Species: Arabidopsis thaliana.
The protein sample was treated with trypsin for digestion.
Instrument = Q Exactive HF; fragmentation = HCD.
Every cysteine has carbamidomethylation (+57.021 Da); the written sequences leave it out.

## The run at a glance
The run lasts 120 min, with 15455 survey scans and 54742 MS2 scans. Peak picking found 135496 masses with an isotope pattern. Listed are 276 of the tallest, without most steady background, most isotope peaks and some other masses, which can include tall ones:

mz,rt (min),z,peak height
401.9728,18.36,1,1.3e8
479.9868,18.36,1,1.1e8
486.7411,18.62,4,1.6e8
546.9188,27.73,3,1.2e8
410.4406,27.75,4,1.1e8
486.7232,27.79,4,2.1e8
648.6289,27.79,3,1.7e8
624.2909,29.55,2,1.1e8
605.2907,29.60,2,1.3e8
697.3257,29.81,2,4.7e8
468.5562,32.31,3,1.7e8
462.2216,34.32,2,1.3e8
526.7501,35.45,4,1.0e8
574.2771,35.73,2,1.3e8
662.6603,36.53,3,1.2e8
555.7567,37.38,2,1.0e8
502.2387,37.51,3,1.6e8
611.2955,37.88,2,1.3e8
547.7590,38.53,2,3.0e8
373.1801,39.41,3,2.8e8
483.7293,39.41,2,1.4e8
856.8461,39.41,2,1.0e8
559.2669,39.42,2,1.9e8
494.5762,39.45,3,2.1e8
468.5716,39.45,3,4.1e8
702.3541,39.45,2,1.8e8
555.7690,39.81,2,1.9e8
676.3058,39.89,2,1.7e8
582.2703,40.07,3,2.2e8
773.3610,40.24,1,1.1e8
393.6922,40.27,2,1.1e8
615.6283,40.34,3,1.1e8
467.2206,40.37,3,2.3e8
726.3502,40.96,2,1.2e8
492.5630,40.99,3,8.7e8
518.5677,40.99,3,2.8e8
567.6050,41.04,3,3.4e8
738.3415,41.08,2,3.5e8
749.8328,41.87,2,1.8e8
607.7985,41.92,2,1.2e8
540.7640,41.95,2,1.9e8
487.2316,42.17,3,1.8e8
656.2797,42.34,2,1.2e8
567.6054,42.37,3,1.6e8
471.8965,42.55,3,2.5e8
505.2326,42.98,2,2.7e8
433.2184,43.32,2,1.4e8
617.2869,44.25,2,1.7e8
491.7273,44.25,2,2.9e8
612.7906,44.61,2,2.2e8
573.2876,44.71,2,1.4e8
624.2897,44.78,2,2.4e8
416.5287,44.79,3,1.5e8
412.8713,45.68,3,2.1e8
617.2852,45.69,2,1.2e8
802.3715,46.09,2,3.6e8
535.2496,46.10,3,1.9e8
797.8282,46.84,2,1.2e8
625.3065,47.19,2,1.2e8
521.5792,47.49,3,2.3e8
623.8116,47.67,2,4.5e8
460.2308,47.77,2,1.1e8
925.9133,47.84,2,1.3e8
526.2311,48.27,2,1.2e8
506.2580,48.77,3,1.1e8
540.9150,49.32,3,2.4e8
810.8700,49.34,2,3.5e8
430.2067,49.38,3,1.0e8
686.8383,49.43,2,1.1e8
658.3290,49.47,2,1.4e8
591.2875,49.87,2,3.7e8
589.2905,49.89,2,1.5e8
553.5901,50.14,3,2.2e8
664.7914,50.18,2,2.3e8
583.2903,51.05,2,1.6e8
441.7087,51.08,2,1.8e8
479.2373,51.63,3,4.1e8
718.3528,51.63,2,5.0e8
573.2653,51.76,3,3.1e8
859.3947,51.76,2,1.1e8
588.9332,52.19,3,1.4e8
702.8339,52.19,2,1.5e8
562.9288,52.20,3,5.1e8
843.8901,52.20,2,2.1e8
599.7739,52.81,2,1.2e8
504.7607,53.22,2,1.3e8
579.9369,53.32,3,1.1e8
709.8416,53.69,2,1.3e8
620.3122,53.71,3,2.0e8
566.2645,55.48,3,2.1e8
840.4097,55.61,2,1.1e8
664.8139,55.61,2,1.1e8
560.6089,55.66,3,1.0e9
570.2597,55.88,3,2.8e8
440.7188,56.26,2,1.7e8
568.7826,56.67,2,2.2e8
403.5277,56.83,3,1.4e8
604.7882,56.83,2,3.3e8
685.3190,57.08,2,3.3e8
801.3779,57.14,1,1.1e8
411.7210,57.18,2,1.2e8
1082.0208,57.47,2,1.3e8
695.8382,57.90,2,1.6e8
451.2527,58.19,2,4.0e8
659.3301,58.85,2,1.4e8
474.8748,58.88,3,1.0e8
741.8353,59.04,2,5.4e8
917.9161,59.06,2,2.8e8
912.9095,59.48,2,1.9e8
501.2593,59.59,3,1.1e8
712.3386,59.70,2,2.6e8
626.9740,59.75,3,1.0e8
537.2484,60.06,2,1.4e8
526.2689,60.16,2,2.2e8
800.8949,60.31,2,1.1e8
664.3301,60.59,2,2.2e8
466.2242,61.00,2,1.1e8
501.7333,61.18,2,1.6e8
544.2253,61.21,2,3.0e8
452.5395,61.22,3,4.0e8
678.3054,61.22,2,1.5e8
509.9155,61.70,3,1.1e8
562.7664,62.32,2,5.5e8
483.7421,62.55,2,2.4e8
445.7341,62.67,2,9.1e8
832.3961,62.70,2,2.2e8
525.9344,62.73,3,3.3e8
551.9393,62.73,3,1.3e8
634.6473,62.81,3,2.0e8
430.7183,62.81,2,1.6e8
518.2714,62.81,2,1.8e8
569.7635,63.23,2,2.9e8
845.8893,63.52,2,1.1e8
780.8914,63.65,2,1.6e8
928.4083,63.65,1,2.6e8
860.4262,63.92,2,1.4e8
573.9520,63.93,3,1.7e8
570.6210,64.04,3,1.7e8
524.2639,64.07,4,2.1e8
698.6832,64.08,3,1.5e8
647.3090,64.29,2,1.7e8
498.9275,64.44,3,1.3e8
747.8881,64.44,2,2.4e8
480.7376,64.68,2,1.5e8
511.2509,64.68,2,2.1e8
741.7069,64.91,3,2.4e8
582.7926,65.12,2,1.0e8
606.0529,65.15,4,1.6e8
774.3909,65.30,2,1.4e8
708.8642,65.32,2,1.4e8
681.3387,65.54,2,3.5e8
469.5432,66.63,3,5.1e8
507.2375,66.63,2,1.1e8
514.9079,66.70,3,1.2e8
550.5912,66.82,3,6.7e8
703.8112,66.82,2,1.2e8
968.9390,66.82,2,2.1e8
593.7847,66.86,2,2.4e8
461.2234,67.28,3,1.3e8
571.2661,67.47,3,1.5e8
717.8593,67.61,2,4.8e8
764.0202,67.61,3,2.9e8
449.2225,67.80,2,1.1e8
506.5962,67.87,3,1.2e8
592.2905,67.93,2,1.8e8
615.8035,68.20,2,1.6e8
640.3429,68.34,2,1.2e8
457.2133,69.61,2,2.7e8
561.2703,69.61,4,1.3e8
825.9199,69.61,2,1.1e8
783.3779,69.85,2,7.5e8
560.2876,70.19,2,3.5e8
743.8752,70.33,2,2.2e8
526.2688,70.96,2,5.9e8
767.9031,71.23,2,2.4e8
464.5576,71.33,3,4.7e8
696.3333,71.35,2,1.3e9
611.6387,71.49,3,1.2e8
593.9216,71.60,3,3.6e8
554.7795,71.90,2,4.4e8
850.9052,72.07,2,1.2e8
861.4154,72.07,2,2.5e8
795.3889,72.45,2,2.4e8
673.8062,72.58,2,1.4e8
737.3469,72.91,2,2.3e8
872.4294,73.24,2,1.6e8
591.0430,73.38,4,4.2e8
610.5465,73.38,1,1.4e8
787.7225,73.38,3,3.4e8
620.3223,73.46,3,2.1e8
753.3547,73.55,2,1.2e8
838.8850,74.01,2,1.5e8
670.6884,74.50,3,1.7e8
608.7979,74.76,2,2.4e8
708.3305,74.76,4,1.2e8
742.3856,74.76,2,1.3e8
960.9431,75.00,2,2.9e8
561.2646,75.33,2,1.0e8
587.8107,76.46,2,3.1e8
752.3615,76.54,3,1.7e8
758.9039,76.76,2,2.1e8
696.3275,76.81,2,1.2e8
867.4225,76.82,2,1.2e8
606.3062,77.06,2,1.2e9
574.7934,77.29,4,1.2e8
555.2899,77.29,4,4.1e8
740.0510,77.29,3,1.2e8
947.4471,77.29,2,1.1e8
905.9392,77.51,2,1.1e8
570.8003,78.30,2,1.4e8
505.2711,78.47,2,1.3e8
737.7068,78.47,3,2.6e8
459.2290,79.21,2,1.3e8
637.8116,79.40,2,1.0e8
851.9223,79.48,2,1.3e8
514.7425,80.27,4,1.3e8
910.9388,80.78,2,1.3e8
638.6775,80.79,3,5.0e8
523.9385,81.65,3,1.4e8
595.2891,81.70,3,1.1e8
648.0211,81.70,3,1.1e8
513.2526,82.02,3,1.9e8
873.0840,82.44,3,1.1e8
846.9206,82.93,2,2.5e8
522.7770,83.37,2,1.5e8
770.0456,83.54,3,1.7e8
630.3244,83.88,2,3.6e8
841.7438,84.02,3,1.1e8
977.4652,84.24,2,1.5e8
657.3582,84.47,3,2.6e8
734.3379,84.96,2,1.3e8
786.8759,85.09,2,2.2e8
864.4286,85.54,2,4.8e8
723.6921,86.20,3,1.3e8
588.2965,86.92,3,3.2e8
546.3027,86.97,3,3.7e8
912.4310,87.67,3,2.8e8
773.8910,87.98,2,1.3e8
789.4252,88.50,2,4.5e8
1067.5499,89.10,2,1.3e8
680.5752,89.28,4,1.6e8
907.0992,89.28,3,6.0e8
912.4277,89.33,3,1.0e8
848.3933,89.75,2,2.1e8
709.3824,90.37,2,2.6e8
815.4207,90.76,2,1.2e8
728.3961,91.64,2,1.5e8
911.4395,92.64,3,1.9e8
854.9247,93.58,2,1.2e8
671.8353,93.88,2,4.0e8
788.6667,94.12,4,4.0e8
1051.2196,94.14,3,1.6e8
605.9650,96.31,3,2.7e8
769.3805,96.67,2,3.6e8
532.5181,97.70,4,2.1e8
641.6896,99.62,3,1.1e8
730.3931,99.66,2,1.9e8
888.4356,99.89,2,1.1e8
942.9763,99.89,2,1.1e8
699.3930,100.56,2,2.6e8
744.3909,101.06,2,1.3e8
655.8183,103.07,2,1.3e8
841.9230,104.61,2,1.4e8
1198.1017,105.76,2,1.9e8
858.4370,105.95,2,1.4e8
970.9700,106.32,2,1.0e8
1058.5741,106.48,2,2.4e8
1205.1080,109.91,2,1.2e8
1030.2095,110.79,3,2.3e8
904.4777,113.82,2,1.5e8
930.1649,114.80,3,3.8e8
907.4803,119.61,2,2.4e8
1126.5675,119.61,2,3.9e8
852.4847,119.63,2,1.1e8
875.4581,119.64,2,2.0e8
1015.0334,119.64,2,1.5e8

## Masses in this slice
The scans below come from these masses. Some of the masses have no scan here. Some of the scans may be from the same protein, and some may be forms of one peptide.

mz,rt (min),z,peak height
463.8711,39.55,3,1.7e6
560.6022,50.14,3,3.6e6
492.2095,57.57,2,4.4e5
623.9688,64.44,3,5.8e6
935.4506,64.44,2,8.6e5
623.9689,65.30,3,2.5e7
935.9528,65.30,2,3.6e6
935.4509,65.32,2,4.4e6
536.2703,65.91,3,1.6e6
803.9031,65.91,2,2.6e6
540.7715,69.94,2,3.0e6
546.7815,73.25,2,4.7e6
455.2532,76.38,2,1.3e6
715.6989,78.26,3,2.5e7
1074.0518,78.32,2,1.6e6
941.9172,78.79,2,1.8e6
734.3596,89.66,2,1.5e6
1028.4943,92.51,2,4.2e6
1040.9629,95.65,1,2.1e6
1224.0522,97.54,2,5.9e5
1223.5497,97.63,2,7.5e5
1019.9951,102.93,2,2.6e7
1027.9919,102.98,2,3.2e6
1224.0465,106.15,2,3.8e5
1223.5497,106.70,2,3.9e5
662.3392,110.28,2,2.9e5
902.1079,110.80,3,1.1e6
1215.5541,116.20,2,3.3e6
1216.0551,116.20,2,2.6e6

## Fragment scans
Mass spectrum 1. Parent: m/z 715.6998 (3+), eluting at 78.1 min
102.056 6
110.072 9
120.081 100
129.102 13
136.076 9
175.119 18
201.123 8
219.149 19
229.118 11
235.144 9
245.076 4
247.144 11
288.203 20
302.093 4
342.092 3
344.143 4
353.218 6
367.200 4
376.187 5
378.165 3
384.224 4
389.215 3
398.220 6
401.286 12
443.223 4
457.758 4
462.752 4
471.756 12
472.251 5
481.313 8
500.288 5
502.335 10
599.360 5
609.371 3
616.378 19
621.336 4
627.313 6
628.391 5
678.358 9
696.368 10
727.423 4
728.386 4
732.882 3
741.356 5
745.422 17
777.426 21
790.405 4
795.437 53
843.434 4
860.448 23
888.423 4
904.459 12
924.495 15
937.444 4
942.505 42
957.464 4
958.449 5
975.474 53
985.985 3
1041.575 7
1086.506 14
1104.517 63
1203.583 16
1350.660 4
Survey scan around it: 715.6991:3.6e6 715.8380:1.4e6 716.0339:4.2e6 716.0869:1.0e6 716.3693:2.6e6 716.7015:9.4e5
First choice: EGGAKPVGVFVEDDENTILR - 99%
Source protein: N-(5'-phosphoribosyl)anthranilate isomerase 1, chloroplastic (PAI1, Q42440) (or a close relative)
Assigned peaks: 175.119 y1 | 288.203 y2 | 401.286 y3 | 502.335 y4 | 616.378 y5 | 745.422 y6 | 860.448 y7 | 975.474 y8 | 1104.517 y9 | 1203.583 y10 | 1350.660 y11 | 443.223 b5 | 696.368 b8 | 795.437 b9 | 398.220 b9^2+ | 942.505 b10 | 471.756 b10^2+ | 1041.575 b11 | 985.985 b19^2+ | 957.464 y8-H2O | 958.449 y8-NH3 | 1086.506 y9-H2O | 621.336 b7-H2O | 678.358 b8-H2O | 777.426 b9-H2O | 389.215 b9-H2O^2+ | 924.495 b10-H2O | 462.752 b10-H2O^2+ | 102.056 a1 | 201.123 internal-VE-CO | 219.149 internal-VF-CO | 229.118 internal-VE | 245.076 internal-ED | 247.144 internal-VF | 344.143 internal-VED | 353.218 internal-PVGV | 376.187 internal-FVE | 500.288 internal-PVGVF | 120.081 F immonium

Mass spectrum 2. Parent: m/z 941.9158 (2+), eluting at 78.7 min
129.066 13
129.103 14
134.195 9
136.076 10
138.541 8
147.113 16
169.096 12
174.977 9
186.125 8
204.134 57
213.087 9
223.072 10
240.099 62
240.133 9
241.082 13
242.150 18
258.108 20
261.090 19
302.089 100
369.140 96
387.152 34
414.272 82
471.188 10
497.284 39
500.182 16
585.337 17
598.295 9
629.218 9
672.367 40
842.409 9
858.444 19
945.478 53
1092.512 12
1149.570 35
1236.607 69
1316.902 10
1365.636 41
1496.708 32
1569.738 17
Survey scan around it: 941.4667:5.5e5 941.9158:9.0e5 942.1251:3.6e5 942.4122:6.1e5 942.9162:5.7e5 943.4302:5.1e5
First choice: EQEMESGFSWSGNPIGK - 99%
Source protein: DNA-(apurinic or apyrimidinic site) endonuclease (APE1L, Q5XF07)
Assigned peaks: 147.113 y1 | 204.134 y2 | 414.272 y4 | 585.337 y6 | 672.367 y7 | 858.444 y8 | 945.478 y9 | 1149.570 y11 | 1236.607 y12 | 1365.636 y13 | 1496.708 y14 | 258.108 b2 | 387.152 b3 | 129.103 y1-H2O | 186.125 y2-H2O | 240.099 b2-H2O | 241.082 b2-NH3 | 369.140 b3-H2O | 500.182 b4-H2O | 629.218 b5-H2O | 261.090 internal-EM

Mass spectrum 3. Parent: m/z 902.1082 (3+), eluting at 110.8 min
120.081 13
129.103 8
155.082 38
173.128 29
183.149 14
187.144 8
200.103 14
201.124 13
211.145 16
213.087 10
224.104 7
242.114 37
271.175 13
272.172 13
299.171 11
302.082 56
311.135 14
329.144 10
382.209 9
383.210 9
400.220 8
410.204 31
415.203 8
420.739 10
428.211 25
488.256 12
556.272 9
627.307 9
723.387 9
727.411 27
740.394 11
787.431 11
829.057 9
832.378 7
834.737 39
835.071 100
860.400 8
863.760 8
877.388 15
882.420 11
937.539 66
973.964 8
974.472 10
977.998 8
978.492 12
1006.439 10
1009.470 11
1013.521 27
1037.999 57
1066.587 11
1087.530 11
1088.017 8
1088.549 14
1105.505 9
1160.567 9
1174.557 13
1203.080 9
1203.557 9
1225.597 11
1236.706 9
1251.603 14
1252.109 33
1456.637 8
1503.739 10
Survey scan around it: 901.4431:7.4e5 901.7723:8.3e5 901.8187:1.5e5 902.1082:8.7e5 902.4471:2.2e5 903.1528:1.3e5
First choice: LSPGSSVGAAIVDVENSLESDERENK picked at isotope +2 - 90%
Source protein: 5'-3' exoribonuclease 3 (XRN3, Q9FQ03)
Assigned peaks: 877.388 y7 | 1006.439 y8 | 832.378 y14^2+ | 973.964 y17^2+ | 1009.470 y18^2+ | 1037.999 y19^2+ | 1087.530 y20^2+ | 1174.557 y22^2+ | 1203.080 y23^2+ | 1251.603 y24^2+ | 834.737 y24^3+ | 201.124 b2 | 129.103 y1-H2O | 173.128 a2 | 835.071 y24^3+ isotope | 974.472 y17^2+ isotope | 1252.109 y24^2+ isotope

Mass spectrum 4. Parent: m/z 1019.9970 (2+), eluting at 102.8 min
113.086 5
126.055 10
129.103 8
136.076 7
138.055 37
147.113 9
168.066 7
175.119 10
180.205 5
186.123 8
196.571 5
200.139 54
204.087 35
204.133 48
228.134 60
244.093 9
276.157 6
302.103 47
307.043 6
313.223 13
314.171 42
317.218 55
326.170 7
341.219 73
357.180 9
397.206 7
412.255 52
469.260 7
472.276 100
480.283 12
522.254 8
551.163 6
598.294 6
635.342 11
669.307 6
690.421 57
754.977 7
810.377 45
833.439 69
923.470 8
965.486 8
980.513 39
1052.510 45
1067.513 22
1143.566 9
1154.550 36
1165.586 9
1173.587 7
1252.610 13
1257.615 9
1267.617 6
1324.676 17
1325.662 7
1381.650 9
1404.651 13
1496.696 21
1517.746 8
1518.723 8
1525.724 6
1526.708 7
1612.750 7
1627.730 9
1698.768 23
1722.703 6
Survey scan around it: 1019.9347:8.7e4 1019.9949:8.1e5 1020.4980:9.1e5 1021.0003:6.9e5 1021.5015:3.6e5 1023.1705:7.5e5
First choice: NLLAMDESLSCDPLYLGK - 99%
Source protein: COP9 signalosome complex subunit 3 (CSN3, Q8W575)
Assigned peaks: 147.113 y1 | 204.133 y2 | 317.218 y3 | 480.283 y4 | 690.421 y6 | 965.486 y8 | 1052.510 y9 | 1165.586 y10 | 1252.610 y11 | 1381.650 y12 | 1496.696 y13 | 1627.730 y14 | 1698.768 y15 | 228.134 b2 | 341.219 b3 | 412.255 b4 | 129.103 y1-H2O | 186.123 y2-H2O | 200.139 a2 | 313.223 a3 | 326.170 internal-DPL | 136.076 Y immonium

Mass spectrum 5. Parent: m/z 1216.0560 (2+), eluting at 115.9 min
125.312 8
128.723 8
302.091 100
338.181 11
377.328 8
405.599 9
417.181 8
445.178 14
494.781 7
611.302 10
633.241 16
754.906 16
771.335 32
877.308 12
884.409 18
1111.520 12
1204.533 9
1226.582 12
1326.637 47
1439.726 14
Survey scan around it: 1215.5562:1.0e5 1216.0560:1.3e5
First choice: SPMEGMEDILTNQVICCIYR picked at isotope +2 - 99%
Source protein: 5'-3' exoribonuclease 3 (XRN3, Q9FQ03)
Assigned peaks: 338.181 y2 | 611.302 y4 | 771.335 y5 | 884.409 y6 | 1326.637 y10 | 1439.726 y11 | 445.178 b4 | 633.241 b6 | 877.308 b8 | 1204.533 b11 | 417.181 a4

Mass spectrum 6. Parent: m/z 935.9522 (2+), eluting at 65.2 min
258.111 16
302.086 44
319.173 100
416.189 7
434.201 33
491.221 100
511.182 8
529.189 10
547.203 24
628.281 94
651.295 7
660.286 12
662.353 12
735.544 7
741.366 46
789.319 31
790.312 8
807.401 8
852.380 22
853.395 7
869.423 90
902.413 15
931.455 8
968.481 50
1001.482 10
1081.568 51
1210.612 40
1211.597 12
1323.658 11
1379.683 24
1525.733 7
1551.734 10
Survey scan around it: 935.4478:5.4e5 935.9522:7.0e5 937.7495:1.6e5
First choice: AADSSDLELVQLHGN[Deamidated]GSR picked at isotope +1 - 85%
Source protein: N-(5'-phosphoribosyl)anthranilate isomerase 1, chloroplastic (PAI1, Q42440) (or a close relative)
Assigned peaks: 319.173 y3 | 434.201 y4 | 491.221 y5 | 628.281 y6 | 741.366 y7 | 869.423 y8 | 968.481 y9 | 1081.568 y10 | 1210.612 y11 | 662.353 y12^2+ | 258.111 b3 | 547.203 b6 | 660.286 b7 | 789.319 b8 | 902.413 b9 | 1001.482 b10 | 1379.683 b13 | 1551.734 b15 | 416.189 y4-H2O | 529.189 b6-H2O

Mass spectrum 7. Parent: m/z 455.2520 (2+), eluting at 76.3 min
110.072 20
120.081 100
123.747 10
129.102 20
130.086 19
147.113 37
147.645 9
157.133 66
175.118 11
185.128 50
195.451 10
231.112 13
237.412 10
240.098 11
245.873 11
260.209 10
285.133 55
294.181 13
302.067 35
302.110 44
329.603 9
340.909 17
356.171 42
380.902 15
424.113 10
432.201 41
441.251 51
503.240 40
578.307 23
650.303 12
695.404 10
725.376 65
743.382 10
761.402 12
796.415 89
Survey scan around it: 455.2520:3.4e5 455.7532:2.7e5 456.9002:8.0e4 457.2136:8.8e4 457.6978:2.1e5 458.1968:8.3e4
First choice: IAFHFFK - 99%
Source protein: UPF0481 protein At3g47200 (At3g47200, Q9SD53)
Assigned peaks: 147.113 y1 | 294.181 y2 | 441.251 y3 | 578.307 y4 | 725.376 y5 | 796.415 y6 | 185.128 b2 | 129.102 y1-H2O | 130.086 y1-NH3 | 157.133 a2 | 285.133 internal-FH | 356.171 internal-AFH | 432.201 internal-FHF | 503.240 internal-AFHF | 110.072 H immonium | 120.081 F immonium

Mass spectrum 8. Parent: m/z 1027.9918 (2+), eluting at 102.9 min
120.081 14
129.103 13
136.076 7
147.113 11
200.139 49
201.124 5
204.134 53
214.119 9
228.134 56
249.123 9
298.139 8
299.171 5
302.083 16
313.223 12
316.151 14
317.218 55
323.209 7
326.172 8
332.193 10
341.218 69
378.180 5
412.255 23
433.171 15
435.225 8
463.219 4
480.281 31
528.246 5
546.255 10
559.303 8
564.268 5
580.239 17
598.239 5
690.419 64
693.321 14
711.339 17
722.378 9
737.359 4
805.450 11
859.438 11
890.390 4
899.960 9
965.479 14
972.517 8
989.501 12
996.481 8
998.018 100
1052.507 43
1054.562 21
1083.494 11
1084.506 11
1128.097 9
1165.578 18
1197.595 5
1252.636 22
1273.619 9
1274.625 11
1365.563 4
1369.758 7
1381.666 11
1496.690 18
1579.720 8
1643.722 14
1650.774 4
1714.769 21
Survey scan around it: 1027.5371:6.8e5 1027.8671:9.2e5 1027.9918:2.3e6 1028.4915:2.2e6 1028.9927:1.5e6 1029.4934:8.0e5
Relative to scan 4, the neutral mass is about 15.99 Da heavier. Shared peaks include scan 4's y4, y6, y8, y9, y10, y11, y12 and y13. Shifted by that mass: that scan's y14 to 1643.722, y15 to 1714.769.
First choice: NLLAM[Oxidation]DESLSCDPLYLGK - 99%
Source protein: COP9 signalosome complex subunit 3 (CSN3, Q8W575)
Assigned peaks: 147.113 y1 | 204.134 y2 | 317.218 y3 | 480.281 y4 | 690.419 y6 | 805.450 y7 | 965.479 y8 | 1052.507 y9 | 1165.578 y10 | 1252.636 y11 | 1381.666 y12 | 1496.690 y13 | 1643.722 y14 | 1714.769 y15 | 228.134 b2 | 341.218 b3 | 412.255 b4 | 890.390 b8 | 1365.563 b12 | 129.103 y1-H2O | 1579.720 y14-CH4SO | 1650.774 y15-CH4SO | 323.209 b3-H2O | 200.139 a2 | 313.223 a3 | 201.124 internal-SL | 326.172 internal-DPL | 136.076 Y immonium

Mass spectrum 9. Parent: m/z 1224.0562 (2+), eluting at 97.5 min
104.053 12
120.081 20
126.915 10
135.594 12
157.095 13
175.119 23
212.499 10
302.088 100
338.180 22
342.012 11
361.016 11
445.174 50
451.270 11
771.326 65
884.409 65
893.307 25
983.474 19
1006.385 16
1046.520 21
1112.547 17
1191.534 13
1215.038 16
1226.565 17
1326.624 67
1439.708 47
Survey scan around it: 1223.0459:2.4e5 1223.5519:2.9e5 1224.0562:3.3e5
First choice: SPMEGM[Oxidation]EDILTNQVICCIYR picked at isotope +2 - 80%; alternatively SPM[Oxidation]EGMEDILTNQVICCIYR picked at isotope +2 - 15%
Localization is not certain.
Source protein: 5'-3' exoribonuclease 3 (XRN3, Q9FQ03)
Assigned peaks (top candidate): 175.119 y1 | 338.180 y2 | 451.270 y3 | 771.326 y5 | 884.409 y6 | 983.474 y7 | 1326.624 y10 | 1439.708 y11 | 445.174 b4 | 893.307 b8 | 1006.385 b9 | 157.095 a2 | 104.053 M immonium

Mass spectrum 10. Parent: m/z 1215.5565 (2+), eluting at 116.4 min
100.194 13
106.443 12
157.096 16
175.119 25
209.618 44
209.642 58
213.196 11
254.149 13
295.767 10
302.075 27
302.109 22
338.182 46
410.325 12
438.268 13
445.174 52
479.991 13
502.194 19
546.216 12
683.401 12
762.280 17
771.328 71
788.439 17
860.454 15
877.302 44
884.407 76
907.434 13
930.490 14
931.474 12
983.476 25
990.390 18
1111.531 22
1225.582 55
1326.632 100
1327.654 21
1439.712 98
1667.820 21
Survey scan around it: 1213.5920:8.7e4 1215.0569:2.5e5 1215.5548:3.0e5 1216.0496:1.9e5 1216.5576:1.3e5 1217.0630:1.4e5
First choice: SPMEGMEDILTNQVICCIYR picked at isotope +1 - 99%
Source protein: 5'-3' exoribonuclease 3 (XRN3, Q9FQ03)
Assigned peaks: 175.119 y1 | 338.182 y2 | 771.328 y5 | 884.407 y6 | 983.476 y7 | 1111.531 y8 | 1225.582 y9 | 1326.632 y10 | 1439.712 y11 | 1667.820 y13 | 445.174 b4 | 502.194 b5 | 762.280 b7 | 877.302 b8 | 990.390 b9 | 157.096 a2

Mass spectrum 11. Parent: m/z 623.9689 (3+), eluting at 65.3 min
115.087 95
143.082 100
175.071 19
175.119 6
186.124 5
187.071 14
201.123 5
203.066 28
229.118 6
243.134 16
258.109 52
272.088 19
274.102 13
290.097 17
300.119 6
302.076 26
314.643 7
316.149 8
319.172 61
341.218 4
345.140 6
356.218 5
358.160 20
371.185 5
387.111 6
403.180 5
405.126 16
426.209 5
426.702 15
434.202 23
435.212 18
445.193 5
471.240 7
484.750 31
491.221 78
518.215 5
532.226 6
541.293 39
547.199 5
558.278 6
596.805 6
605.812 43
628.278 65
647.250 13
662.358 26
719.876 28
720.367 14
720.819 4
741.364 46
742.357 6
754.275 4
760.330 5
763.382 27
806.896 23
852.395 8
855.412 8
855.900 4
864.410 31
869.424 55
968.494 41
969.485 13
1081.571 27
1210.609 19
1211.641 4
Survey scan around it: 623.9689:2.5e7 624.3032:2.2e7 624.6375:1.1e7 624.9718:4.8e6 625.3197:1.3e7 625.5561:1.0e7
First choice: AADSSDLELVQLHGN[Deamidated]GSR - 99%
Source protein: N-(5'-phosphoribosyl)anthranilate isomerase 1, chloroplastic (PAI1, Q42440) (or a close relative)
Assigned peaks: 175.119 y1 | 319.172 y3 | 434.202 y4 | 491.221 y5 | 628.278 y6 | 314.643 y6^2+ | 741.364 y7 | 371.185 y7^2+ | 869.424 y8 | 435.212 y8^2+ | 968.494 y9 | 484.750 y9^2+ | 1081.571 y10 | 541.293 y10^2+ | 1210.609 y11 | 605.812 y11^2+ | 662.358 y12^2+ | 719.876 y13^2+ | 763.382 y14^2+ | 806.896 y15^2+ | 864.410 y16^2+ | 143.082 b2 | 258.109 b3 | 345.140 b4 | 547.199 b6 | 852.395 y8-NH3 | 426.209 y8-H2O^2+ | 426.702 y8-NH3^2+ | 596.805 y11-H2O^2+ | 855.412 y16-H2O^2+ | 855.900 y16-NH3^2+ | 115.087 a2 | 175.071 internal-SS | 187.071 internal-AD | 201.123 internal-DL-CO | 203.066 internal-DS | 229.118 internal-DL | 243.134 internal-LE | 272.088 internal-DSS-H2O | 274.102 internal-ADS | 290.097 internal-DSS | 316.149 internal-SDL | 341.218 internal-LVQ | 356.218 internal-LEL | 358.160 internal-DLE | 403.180 internal-SSDL | 405.126 internal-DSSD | 445.193 internal-SDLE

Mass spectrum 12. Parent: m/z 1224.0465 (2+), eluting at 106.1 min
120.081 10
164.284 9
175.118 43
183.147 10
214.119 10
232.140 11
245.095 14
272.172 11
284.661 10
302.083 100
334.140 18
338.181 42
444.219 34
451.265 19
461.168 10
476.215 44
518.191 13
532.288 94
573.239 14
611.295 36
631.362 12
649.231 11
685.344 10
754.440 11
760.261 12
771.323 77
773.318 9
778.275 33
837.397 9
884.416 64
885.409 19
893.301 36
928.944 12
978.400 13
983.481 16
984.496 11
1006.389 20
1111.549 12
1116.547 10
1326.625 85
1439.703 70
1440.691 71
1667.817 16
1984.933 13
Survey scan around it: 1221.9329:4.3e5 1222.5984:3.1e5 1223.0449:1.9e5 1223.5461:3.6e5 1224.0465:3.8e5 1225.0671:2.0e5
First choice: SPM[Oxidation]EGMEDILTNQVICCIYR picked at isotope +2 - 98%
Source protein: 5'-3' exoribonuclease 3 (XRN3, Q9FQ03)
Assigned peaks: 175.118 y1 | 338.181 y2 | 451.265 y3 | 611.295 y4 | 771.323 y5 | 884.416 y6 | 983.481 y7 | 1111.549 y8 | 1326.625 y10 | 1439.703 y11 | 1667.817 y13 | 1984.933 y16 | 461.168 b4 | 518.191 b5 | 649.231 b6 | 778.275 b7 | 893.301 b8 | 1006.389 b9 | 760.261 b7-H2O | 245.095 internal-PM[Oxidation]

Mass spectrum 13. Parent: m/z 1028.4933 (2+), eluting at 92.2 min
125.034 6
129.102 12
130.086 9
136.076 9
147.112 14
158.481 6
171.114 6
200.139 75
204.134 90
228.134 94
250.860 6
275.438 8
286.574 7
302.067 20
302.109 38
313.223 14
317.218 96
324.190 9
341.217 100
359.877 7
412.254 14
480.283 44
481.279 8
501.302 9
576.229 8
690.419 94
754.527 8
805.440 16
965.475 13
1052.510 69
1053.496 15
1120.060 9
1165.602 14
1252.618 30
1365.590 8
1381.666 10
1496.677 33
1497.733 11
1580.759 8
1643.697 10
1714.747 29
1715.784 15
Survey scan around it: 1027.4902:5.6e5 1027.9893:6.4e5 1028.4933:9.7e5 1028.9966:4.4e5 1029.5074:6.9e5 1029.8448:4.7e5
First choice: NLLAM[Oxidation]DESLSCDPLYLGK picked at isotope +1 - 99%
Source protein: COP9 signalosome complex subunit 3 (CSN3, Q8W575)
Assigned peaks: 147.112 y1 | 204.134 y2 | 317.218 y3 | 480.283 y4 | 690.419 y6 | 805.440 y7 | 965.475 y8 | 1052.510 y9 | 1165.602 y10 | 1252.618 y11 | 1381.666 y12 | 1496.677 y13 | 1643.697 y14 | 1714.747 y15 | 228.134 b2 | 341.217 b3 | 412.254 b4 | 1365.590 b12 | 129.102 y1-H2O | 130.086 y1-NH3 | 324.190 b3-NH3 | 200.139 a2 | 313.223 a3 | 171.114 internal-LG | 136.076 Y immonium

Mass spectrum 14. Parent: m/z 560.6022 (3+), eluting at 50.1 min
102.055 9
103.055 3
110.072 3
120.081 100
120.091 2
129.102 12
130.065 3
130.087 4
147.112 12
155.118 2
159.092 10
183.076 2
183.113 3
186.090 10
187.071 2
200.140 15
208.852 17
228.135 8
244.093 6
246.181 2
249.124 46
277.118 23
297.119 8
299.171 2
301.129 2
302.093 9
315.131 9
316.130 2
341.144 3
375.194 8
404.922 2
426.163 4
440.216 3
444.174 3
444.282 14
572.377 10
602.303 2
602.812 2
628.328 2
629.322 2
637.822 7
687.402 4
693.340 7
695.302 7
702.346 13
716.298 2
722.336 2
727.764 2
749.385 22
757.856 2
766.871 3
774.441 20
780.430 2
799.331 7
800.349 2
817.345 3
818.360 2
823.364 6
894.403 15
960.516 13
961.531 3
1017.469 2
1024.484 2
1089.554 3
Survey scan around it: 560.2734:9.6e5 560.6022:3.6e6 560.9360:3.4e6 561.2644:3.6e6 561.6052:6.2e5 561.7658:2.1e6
First choice: FEEANEWSDKPTVK - 99%
Source protein: Probable uridine nucleosidase 2 (URH2, Q8LAC4)
Assigned peaks: 147.112 y1 | 246.181 y2 | 444.282 y4 | 572.377 y5 | 687.402 y6 | 774.441 y7 | 960.516 y8 | 1089.554 y9 | 602.303 y10^2+ | 637.822 y11^2+ | 702.346 y12^2+ | 766.871 y13^2+ | 277.118 b2 | 129.102 y1-H2O | 130.087 y1-NH3 | 693.340 y12-H2O^2+ | 757.856 y13-H2O^2+ | 249.124 a2 | 244.093 internal-NE | 297.119 internal-EAN-H2O | 315.131 internal-EAN | 316.130 internal-EW | 444.174 internal-EEAN | 102.055 E immonium | 120.081 F immonium | 159.092 W immonium

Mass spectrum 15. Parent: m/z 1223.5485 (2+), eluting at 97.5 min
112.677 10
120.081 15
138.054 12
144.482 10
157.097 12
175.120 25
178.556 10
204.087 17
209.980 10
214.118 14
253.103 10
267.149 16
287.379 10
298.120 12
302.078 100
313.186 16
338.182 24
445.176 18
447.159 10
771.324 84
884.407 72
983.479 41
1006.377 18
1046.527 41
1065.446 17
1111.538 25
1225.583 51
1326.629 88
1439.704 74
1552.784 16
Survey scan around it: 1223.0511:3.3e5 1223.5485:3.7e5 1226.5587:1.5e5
First choice: SPMEGM[Oxidation]EDILTNQVICCIYR picked at isotope +1 - 95%
Source protein: 5'-3' exoribonuclease 3 (XRN3, Q9FQ03)
Assigned peaks: 175.120 y1 | 338.182 y2 | 771.324 y5 | 884.407 y6 | 983.479 y7 | 1111.538 y8 | 1225.583 y9 | 1326.629 y10 | 1439.704 y11 | 1552.784 y12 | 445.176 b4 | 1006.377 b9 | 298.120 b3-H2O | 157.097 a2

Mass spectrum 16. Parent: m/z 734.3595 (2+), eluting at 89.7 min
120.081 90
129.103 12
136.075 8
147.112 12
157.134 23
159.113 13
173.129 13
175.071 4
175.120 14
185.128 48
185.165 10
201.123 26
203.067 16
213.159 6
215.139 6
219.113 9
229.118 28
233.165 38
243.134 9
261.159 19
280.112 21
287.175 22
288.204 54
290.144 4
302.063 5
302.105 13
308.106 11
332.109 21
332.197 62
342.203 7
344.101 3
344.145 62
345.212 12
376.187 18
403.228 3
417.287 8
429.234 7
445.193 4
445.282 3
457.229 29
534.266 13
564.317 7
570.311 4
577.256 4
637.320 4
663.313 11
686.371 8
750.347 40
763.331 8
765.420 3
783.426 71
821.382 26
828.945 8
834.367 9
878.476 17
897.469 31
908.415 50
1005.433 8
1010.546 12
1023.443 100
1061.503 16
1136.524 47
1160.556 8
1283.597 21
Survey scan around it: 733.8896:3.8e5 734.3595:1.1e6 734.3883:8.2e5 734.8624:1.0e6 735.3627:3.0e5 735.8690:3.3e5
First choice: LAFLDSASEMDIR - 99%
Source protein: Callose synthase 12 (CALS12, Q9ZT82) (or a close relative)
Assigned peaks: 175.120 y1 | 288.204 y2 | 403.228 y3 | 534.266 y4 | 663.313 y5 | 750.347 y6 | 821.382 y7 | 908.415 y8 | 1023.443 y9 | 1136.524 y10 | 1283.597 y11 | 185.128 b2 | 332.197 b3 | 445.282 b4 | 1005.433 y9-H2O | 157.134 a2 | 417.287 a4 | 175.071 internal-DS-CO | 201.123 internal-LD-CO | 203.067 internal-DS | 219.113 internal-AF | 229.118 internal-LD | 233.165 internal-FL-CO | 261.159 internal-FL | 376.187 internal-FLD | 120.081 F immonium

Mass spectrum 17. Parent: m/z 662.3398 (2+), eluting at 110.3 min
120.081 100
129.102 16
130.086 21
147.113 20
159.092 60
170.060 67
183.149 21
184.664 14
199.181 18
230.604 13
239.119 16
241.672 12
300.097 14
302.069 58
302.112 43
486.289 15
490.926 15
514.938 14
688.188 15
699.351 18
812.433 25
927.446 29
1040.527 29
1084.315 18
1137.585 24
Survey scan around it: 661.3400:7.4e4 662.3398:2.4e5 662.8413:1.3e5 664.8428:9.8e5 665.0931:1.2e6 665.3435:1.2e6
First choice: WPLDLGSNFFK - 99%
Source protein: Callose synthase 12 (CALS12, Q9ZT82)
Assigned peaks: 147.113 y1 | 699.351 y6 | 812.433 y7 | 927.446 y8 | 1040.527 y9 | 1137.585 y10 | 129.102 y1-H2O | 130.086 y1-NH3 | 120.081 F immonium | 159.092 W immonium

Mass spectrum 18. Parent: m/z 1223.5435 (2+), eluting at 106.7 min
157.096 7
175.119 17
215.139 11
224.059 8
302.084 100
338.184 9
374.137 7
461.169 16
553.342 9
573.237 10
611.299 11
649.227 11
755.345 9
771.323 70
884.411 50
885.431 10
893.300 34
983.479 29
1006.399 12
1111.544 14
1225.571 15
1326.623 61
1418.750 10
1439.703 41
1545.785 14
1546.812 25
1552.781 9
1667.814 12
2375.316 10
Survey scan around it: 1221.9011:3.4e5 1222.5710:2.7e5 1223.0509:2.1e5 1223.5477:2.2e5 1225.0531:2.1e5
First choice: SPM[Oxidation]EGMEDILTNQVICCIYR picked at isotope +1 - 95%
Source protein: 5'-3' exoribonuclease 3 (XRN3, Q9FQ03)
Assigned peaks: 175.119 y1 | 338.184 y2 | 611.299 y4 | 771.323 y5 | 884.411 y6 | 983.479 y7 | 1111.544 y8 | 1225.571 y9 | 1326.623 y10 | 1439.703 y11 | 1552.781 y12 | 1667.814 y13 | 461.169 b4 | 649.227 b6 | 893.300 b8 | 1006.399 b9 | 157.096 a2 | 215.139 internal-LT | 374.137 internal-PM[Oxidation]E

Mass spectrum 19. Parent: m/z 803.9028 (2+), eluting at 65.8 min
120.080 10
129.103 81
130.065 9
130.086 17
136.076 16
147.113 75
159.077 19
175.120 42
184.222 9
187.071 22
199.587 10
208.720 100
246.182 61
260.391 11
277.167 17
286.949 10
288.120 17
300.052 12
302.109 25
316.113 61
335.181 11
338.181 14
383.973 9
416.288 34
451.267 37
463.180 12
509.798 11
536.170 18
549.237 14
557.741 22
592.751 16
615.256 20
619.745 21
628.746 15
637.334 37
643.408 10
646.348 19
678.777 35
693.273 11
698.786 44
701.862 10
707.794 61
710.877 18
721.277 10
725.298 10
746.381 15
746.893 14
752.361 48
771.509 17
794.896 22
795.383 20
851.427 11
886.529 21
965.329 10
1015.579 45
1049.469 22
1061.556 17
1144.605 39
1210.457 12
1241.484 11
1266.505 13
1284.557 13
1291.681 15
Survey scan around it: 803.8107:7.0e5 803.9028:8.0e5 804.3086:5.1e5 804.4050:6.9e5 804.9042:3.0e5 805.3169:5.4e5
First choice: N[Deamidated]AEFEEDKNLGLVK - 98%
Source protein: COP9 signalosome complex subunit 3 (CSN3, Q8W575)
Assigned peaks: 147.113 y1 | 246.182 y2 | 416.288 y4 | 643.408 y6 | 771.509 y7 | 886.529 y8 | 1015.579 y9 | 1144.605 y10 | 1291.681 y11 | 646.348 y11^2+ | 710.877 y12^2+ | 746.381 y13^2+ | 187.071 b2 | 316.113 b3 | 463.180 b4 | 721.277 b6 | 129.103 y1-H2O | 130.086 y1-NH3 | 637.334 y11-H2O^2+ | 701.862 y12-H2O^2+ | 159.077 a2 | 288.120 a3 | 693.273 a6 | 794.896 p-H2O^2+ | 795.383 p-NH3^2+ | 120.080 F immonium

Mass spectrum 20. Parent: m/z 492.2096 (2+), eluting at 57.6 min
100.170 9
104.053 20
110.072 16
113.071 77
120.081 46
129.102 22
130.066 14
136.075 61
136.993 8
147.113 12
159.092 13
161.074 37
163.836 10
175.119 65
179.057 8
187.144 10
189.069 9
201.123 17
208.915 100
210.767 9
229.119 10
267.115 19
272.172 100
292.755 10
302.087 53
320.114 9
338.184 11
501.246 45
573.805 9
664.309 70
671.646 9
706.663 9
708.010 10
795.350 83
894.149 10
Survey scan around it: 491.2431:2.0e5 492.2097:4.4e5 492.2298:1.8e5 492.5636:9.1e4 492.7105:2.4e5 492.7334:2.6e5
First choice: GMMYYYR - 99%
Source protein: Callose synthase 12 (CALS12, Q9ZT82)
Assigned peaks: 175.119 y1 | 338.184 y2 | 501.246 y3 | 664.309 y4 | 795.350 y5 | 189.069 b2 | 320.114 b3 | 161.074 a2 | 104.053 M immonium | 136.075 Y immonium

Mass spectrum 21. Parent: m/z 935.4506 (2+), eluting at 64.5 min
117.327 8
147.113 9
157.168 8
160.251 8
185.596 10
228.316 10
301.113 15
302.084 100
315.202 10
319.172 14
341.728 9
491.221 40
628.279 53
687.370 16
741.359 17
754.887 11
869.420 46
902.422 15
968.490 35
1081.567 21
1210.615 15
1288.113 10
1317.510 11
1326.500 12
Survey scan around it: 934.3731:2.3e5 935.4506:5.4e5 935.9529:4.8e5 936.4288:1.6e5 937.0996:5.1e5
The same neutral mass as scan 11, in a different charge state. Shared peaks include that scan's y3, y5, y6, y7, y8, y9, y10 and y11.
First choice: AADSSDLELVQLHGN[Deamidated]GSR - 90%
Source protein: N-(5'-phosphoribosyl)anthranilate isomerase 1, chloroplastic (PAI1, Q42440) (or a close relative)
Assigned peaks: 319.172 y3 | 491.221 y5 | 628.279 y6 | 741.359 y7 | 869.420 y8 | 968.490 y9 | 1081.567 y10 | 1210.615 y11

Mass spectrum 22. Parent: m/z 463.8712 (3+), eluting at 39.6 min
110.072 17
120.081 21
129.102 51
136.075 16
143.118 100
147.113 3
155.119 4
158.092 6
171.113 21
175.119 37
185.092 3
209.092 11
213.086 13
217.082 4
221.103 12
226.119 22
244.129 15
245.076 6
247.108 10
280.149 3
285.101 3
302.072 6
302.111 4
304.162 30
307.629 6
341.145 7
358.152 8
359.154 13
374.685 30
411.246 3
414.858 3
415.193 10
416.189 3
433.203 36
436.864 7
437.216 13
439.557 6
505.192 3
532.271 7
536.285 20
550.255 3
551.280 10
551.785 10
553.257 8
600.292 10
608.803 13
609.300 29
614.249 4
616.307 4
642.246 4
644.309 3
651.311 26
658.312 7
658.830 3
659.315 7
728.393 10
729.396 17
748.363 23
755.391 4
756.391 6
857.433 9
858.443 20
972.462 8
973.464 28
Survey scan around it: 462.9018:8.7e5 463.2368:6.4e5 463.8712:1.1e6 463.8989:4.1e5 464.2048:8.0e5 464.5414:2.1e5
First choice: M[Oxidation]HYGHPDVFDR - 99%
Source protein: Callose synthase 12 (CALS12, Q9ZT82) (or a close relative)
Assigned peaks: 175.119 y1 | 437.216 y3 | 536.285 y4 | 651.311 y5 | 748.363 y6 | 374.685 y6^2+ | 553.257 y9^2+ | 414.858 y10^3+ | 285.101 b2 | 505.192 b4 | 642.246 b5 | 158.092 y1-NH3 | 221.103 b2-CH4SO | 614.249 a5 | 358.152 internal-HYG | 110.072 H immonium | 120.081 F immonium | 136.075 Y immonium

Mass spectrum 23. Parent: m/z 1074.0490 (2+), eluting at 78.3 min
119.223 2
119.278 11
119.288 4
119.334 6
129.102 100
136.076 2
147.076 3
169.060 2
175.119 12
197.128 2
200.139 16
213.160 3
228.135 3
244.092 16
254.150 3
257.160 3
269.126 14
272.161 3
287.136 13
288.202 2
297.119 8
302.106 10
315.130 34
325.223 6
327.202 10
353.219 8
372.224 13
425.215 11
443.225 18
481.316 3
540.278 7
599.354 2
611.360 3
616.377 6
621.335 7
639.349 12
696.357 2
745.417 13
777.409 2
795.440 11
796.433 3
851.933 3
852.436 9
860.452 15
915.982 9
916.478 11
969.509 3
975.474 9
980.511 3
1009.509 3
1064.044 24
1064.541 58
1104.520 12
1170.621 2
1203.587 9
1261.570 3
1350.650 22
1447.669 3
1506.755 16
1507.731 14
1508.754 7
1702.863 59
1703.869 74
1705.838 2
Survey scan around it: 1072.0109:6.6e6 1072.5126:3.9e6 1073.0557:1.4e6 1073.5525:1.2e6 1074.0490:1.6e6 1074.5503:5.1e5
First choice: EGGAKPVGVFVEDDENTILR picked at isotope +2 - 99%
Source protein: N-(5'-phosphoribosyl)anthranilate isomerase 1, chloroplastic (PAI1, Q42440) (or a close relative)
Assigned peaks: 175.119 y1 | 288.202 y2 | 616.377 y5 | 745.417 y6 | 860.452 y7 | 975.474 y8 | 1104.520 y9 | 1203.587 y10 | 1350.650 y11 | 1506.755 y13 | 1702.863 y15 | 851.933 y15^2+ | 915.982 y16^2+ | 244.092 b3 | 315.130 b4 | 443.225 b5 | 540.278 b6 | 639.349 b7 | 696.357 b8 | 795.440 b9 | 1170.621 b12 | 599.354 y5-NH3 | 169.060 b2-H2O | 297.119 b4-H2O | 425.215 b5-H2O | 621.335 b7-H2O | 287.136 a4 | 1064.044 p-H2O^2+ | 1064.541 p-NH3^2+ | 197.128 internal-PV | 200.139 internal-AK | 254.150 internal-PVG | 257.160 internal-GAK | 325.223 internal-KPV | 353.219 internal-PVGV | 852.436 y15^2+ isotope | 916.478 y16^2+ isotope | 1703.869 y15 isotope

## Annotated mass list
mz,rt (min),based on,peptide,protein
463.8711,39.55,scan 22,M[Oxidation]HYGHPDVFDR,CALS12 (or a close relative)
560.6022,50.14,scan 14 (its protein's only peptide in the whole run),FEEANEWSDKPTVK,URH2 (rests on one peptide)
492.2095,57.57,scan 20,GMMYYYR,CALS12
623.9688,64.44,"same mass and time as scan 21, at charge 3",AADSSDLELVQLHGN[Deamidated]GSR,PAI1 (or a close relative)
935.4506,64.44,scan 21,AADSSDLELVQLHGN[Deamidated]GSR,PAI1 (or a close relative)
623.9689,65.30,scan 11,AADSSDLELVQLHGN[Deamidated]GSR,PAI1 (or a close relative)
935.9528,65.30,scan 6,AADSSDLELVQLHGN[Deamidated]GSR picked at isotope +1,PAI1 (or a close relative)
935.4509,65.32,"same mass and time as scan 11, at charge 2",AADSSDLELVQLHGN[Deamidated]GSR,PAI1 (or a close relative)
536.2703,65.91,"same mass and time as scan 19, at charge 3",N[Deamidated]AEFEEDKNLGLVK,CSN3
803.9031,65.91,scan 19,N[Deamidated]AEFEEDKNLGLVK,CSN3
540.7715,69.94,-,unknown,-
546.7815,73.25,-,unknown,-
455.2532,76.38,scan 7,IAFHFFK,At3g47200
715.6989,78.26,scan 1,EGGAKPVGVFVEDDENTILR,PAI1 (or a close relative)
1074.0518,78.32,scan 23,EGGAKPVGVFVEDDENTILR picked at isotope +2,PAI1 (or a close relative)
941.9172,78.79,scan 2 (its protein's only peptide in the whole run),EQEMESGFSWSGNPIGK,APE1L (rests on one peptide)
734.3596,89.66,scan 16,LAFLDSASEMDIR,CALS12 (or a close relative)
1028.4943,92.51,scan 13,NLLAM[Oxidation]DESLSCDPLYLGK picked at isotope +1,CSN3
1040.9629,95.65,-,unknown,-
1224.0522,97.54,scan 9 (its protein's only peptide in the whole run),SPMEGM[Oxidation]EDILTNQVICCIYR picked at isotope +2 (site uncertain),XRN3 (rests on one peptide)
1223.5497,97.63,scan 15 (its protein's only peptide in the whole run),SPMEGM[Oxidation]EDILTNQVICCIYR picked at isotope +1,XRN3 (rests on one peptide)
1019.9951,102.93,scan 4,NLLAMDESLSCDPLYLGK,CSN3
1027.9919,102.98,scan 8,NLLAM[Oxidation]DESLSCDPLYLGK,CSN3
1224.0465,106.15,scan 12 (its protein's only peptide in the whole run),SPM[Oxidation]EGMEDILTNQVICCIYR picked at isotope +2,XRN3 (rests on one peptide)
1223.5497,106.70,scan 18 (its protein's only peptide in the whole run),SPM[Oxidation]EGMEDILTNQVICCIYR picked at isotope +1,XRN3 (rests on one peptide)
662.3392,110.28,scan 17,WPLDLGSNFFK,CALS12
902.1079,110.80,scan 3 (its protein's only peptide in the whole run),LSPGSSVGAAIVDVENSLESDERENK picked at isotope +2,XRN3 (rests on one peptide)
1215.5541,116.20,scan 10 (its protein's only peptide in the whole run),SPMEGMEDILTNQVICCIYR picked at isotope +1,XRN3 (rests on one peptide)
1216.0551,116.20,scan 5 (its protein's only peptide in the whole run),SPMEGMEDILTNQVICCIYR picked at isotope +2,XRN3 (rests on one peptide)

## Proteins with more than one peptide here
- Scans 1, 6, 11, 21 and 23: 2 peptides of N-(5'-phosphoribosyl)anthranilate isomerase 1, chloroplastic (PAI1, Q42440). These scans cover residues 116-153 of its 275 residues. Each could also come from a close relative.
- Scans 3, 5, 9, 10, 12, 15 and 18: 2 peptides of 5'-3' exoribonuclease 3 (XRN3, Q9FQ03). These scans cover residues 478-503 and 767-786 of its 1020 residues.
- Scans 4, 8, 13 and 19: 2 peptides of COP9 signalosome complex subunit 3 (CSN3, Q8W575). These scans cover residues 283-296 and 389-406 of its 429 residues.
- Scans 16, 17, 20 and 22: 4 peptides of Callose synthase 12 (CALS12, Q9ZT82). These scans cover residues 270-280, 993-999, 1004-1016 and 1246-1256 of its 1780 residues. 2 of the peptides could also come from a close relative.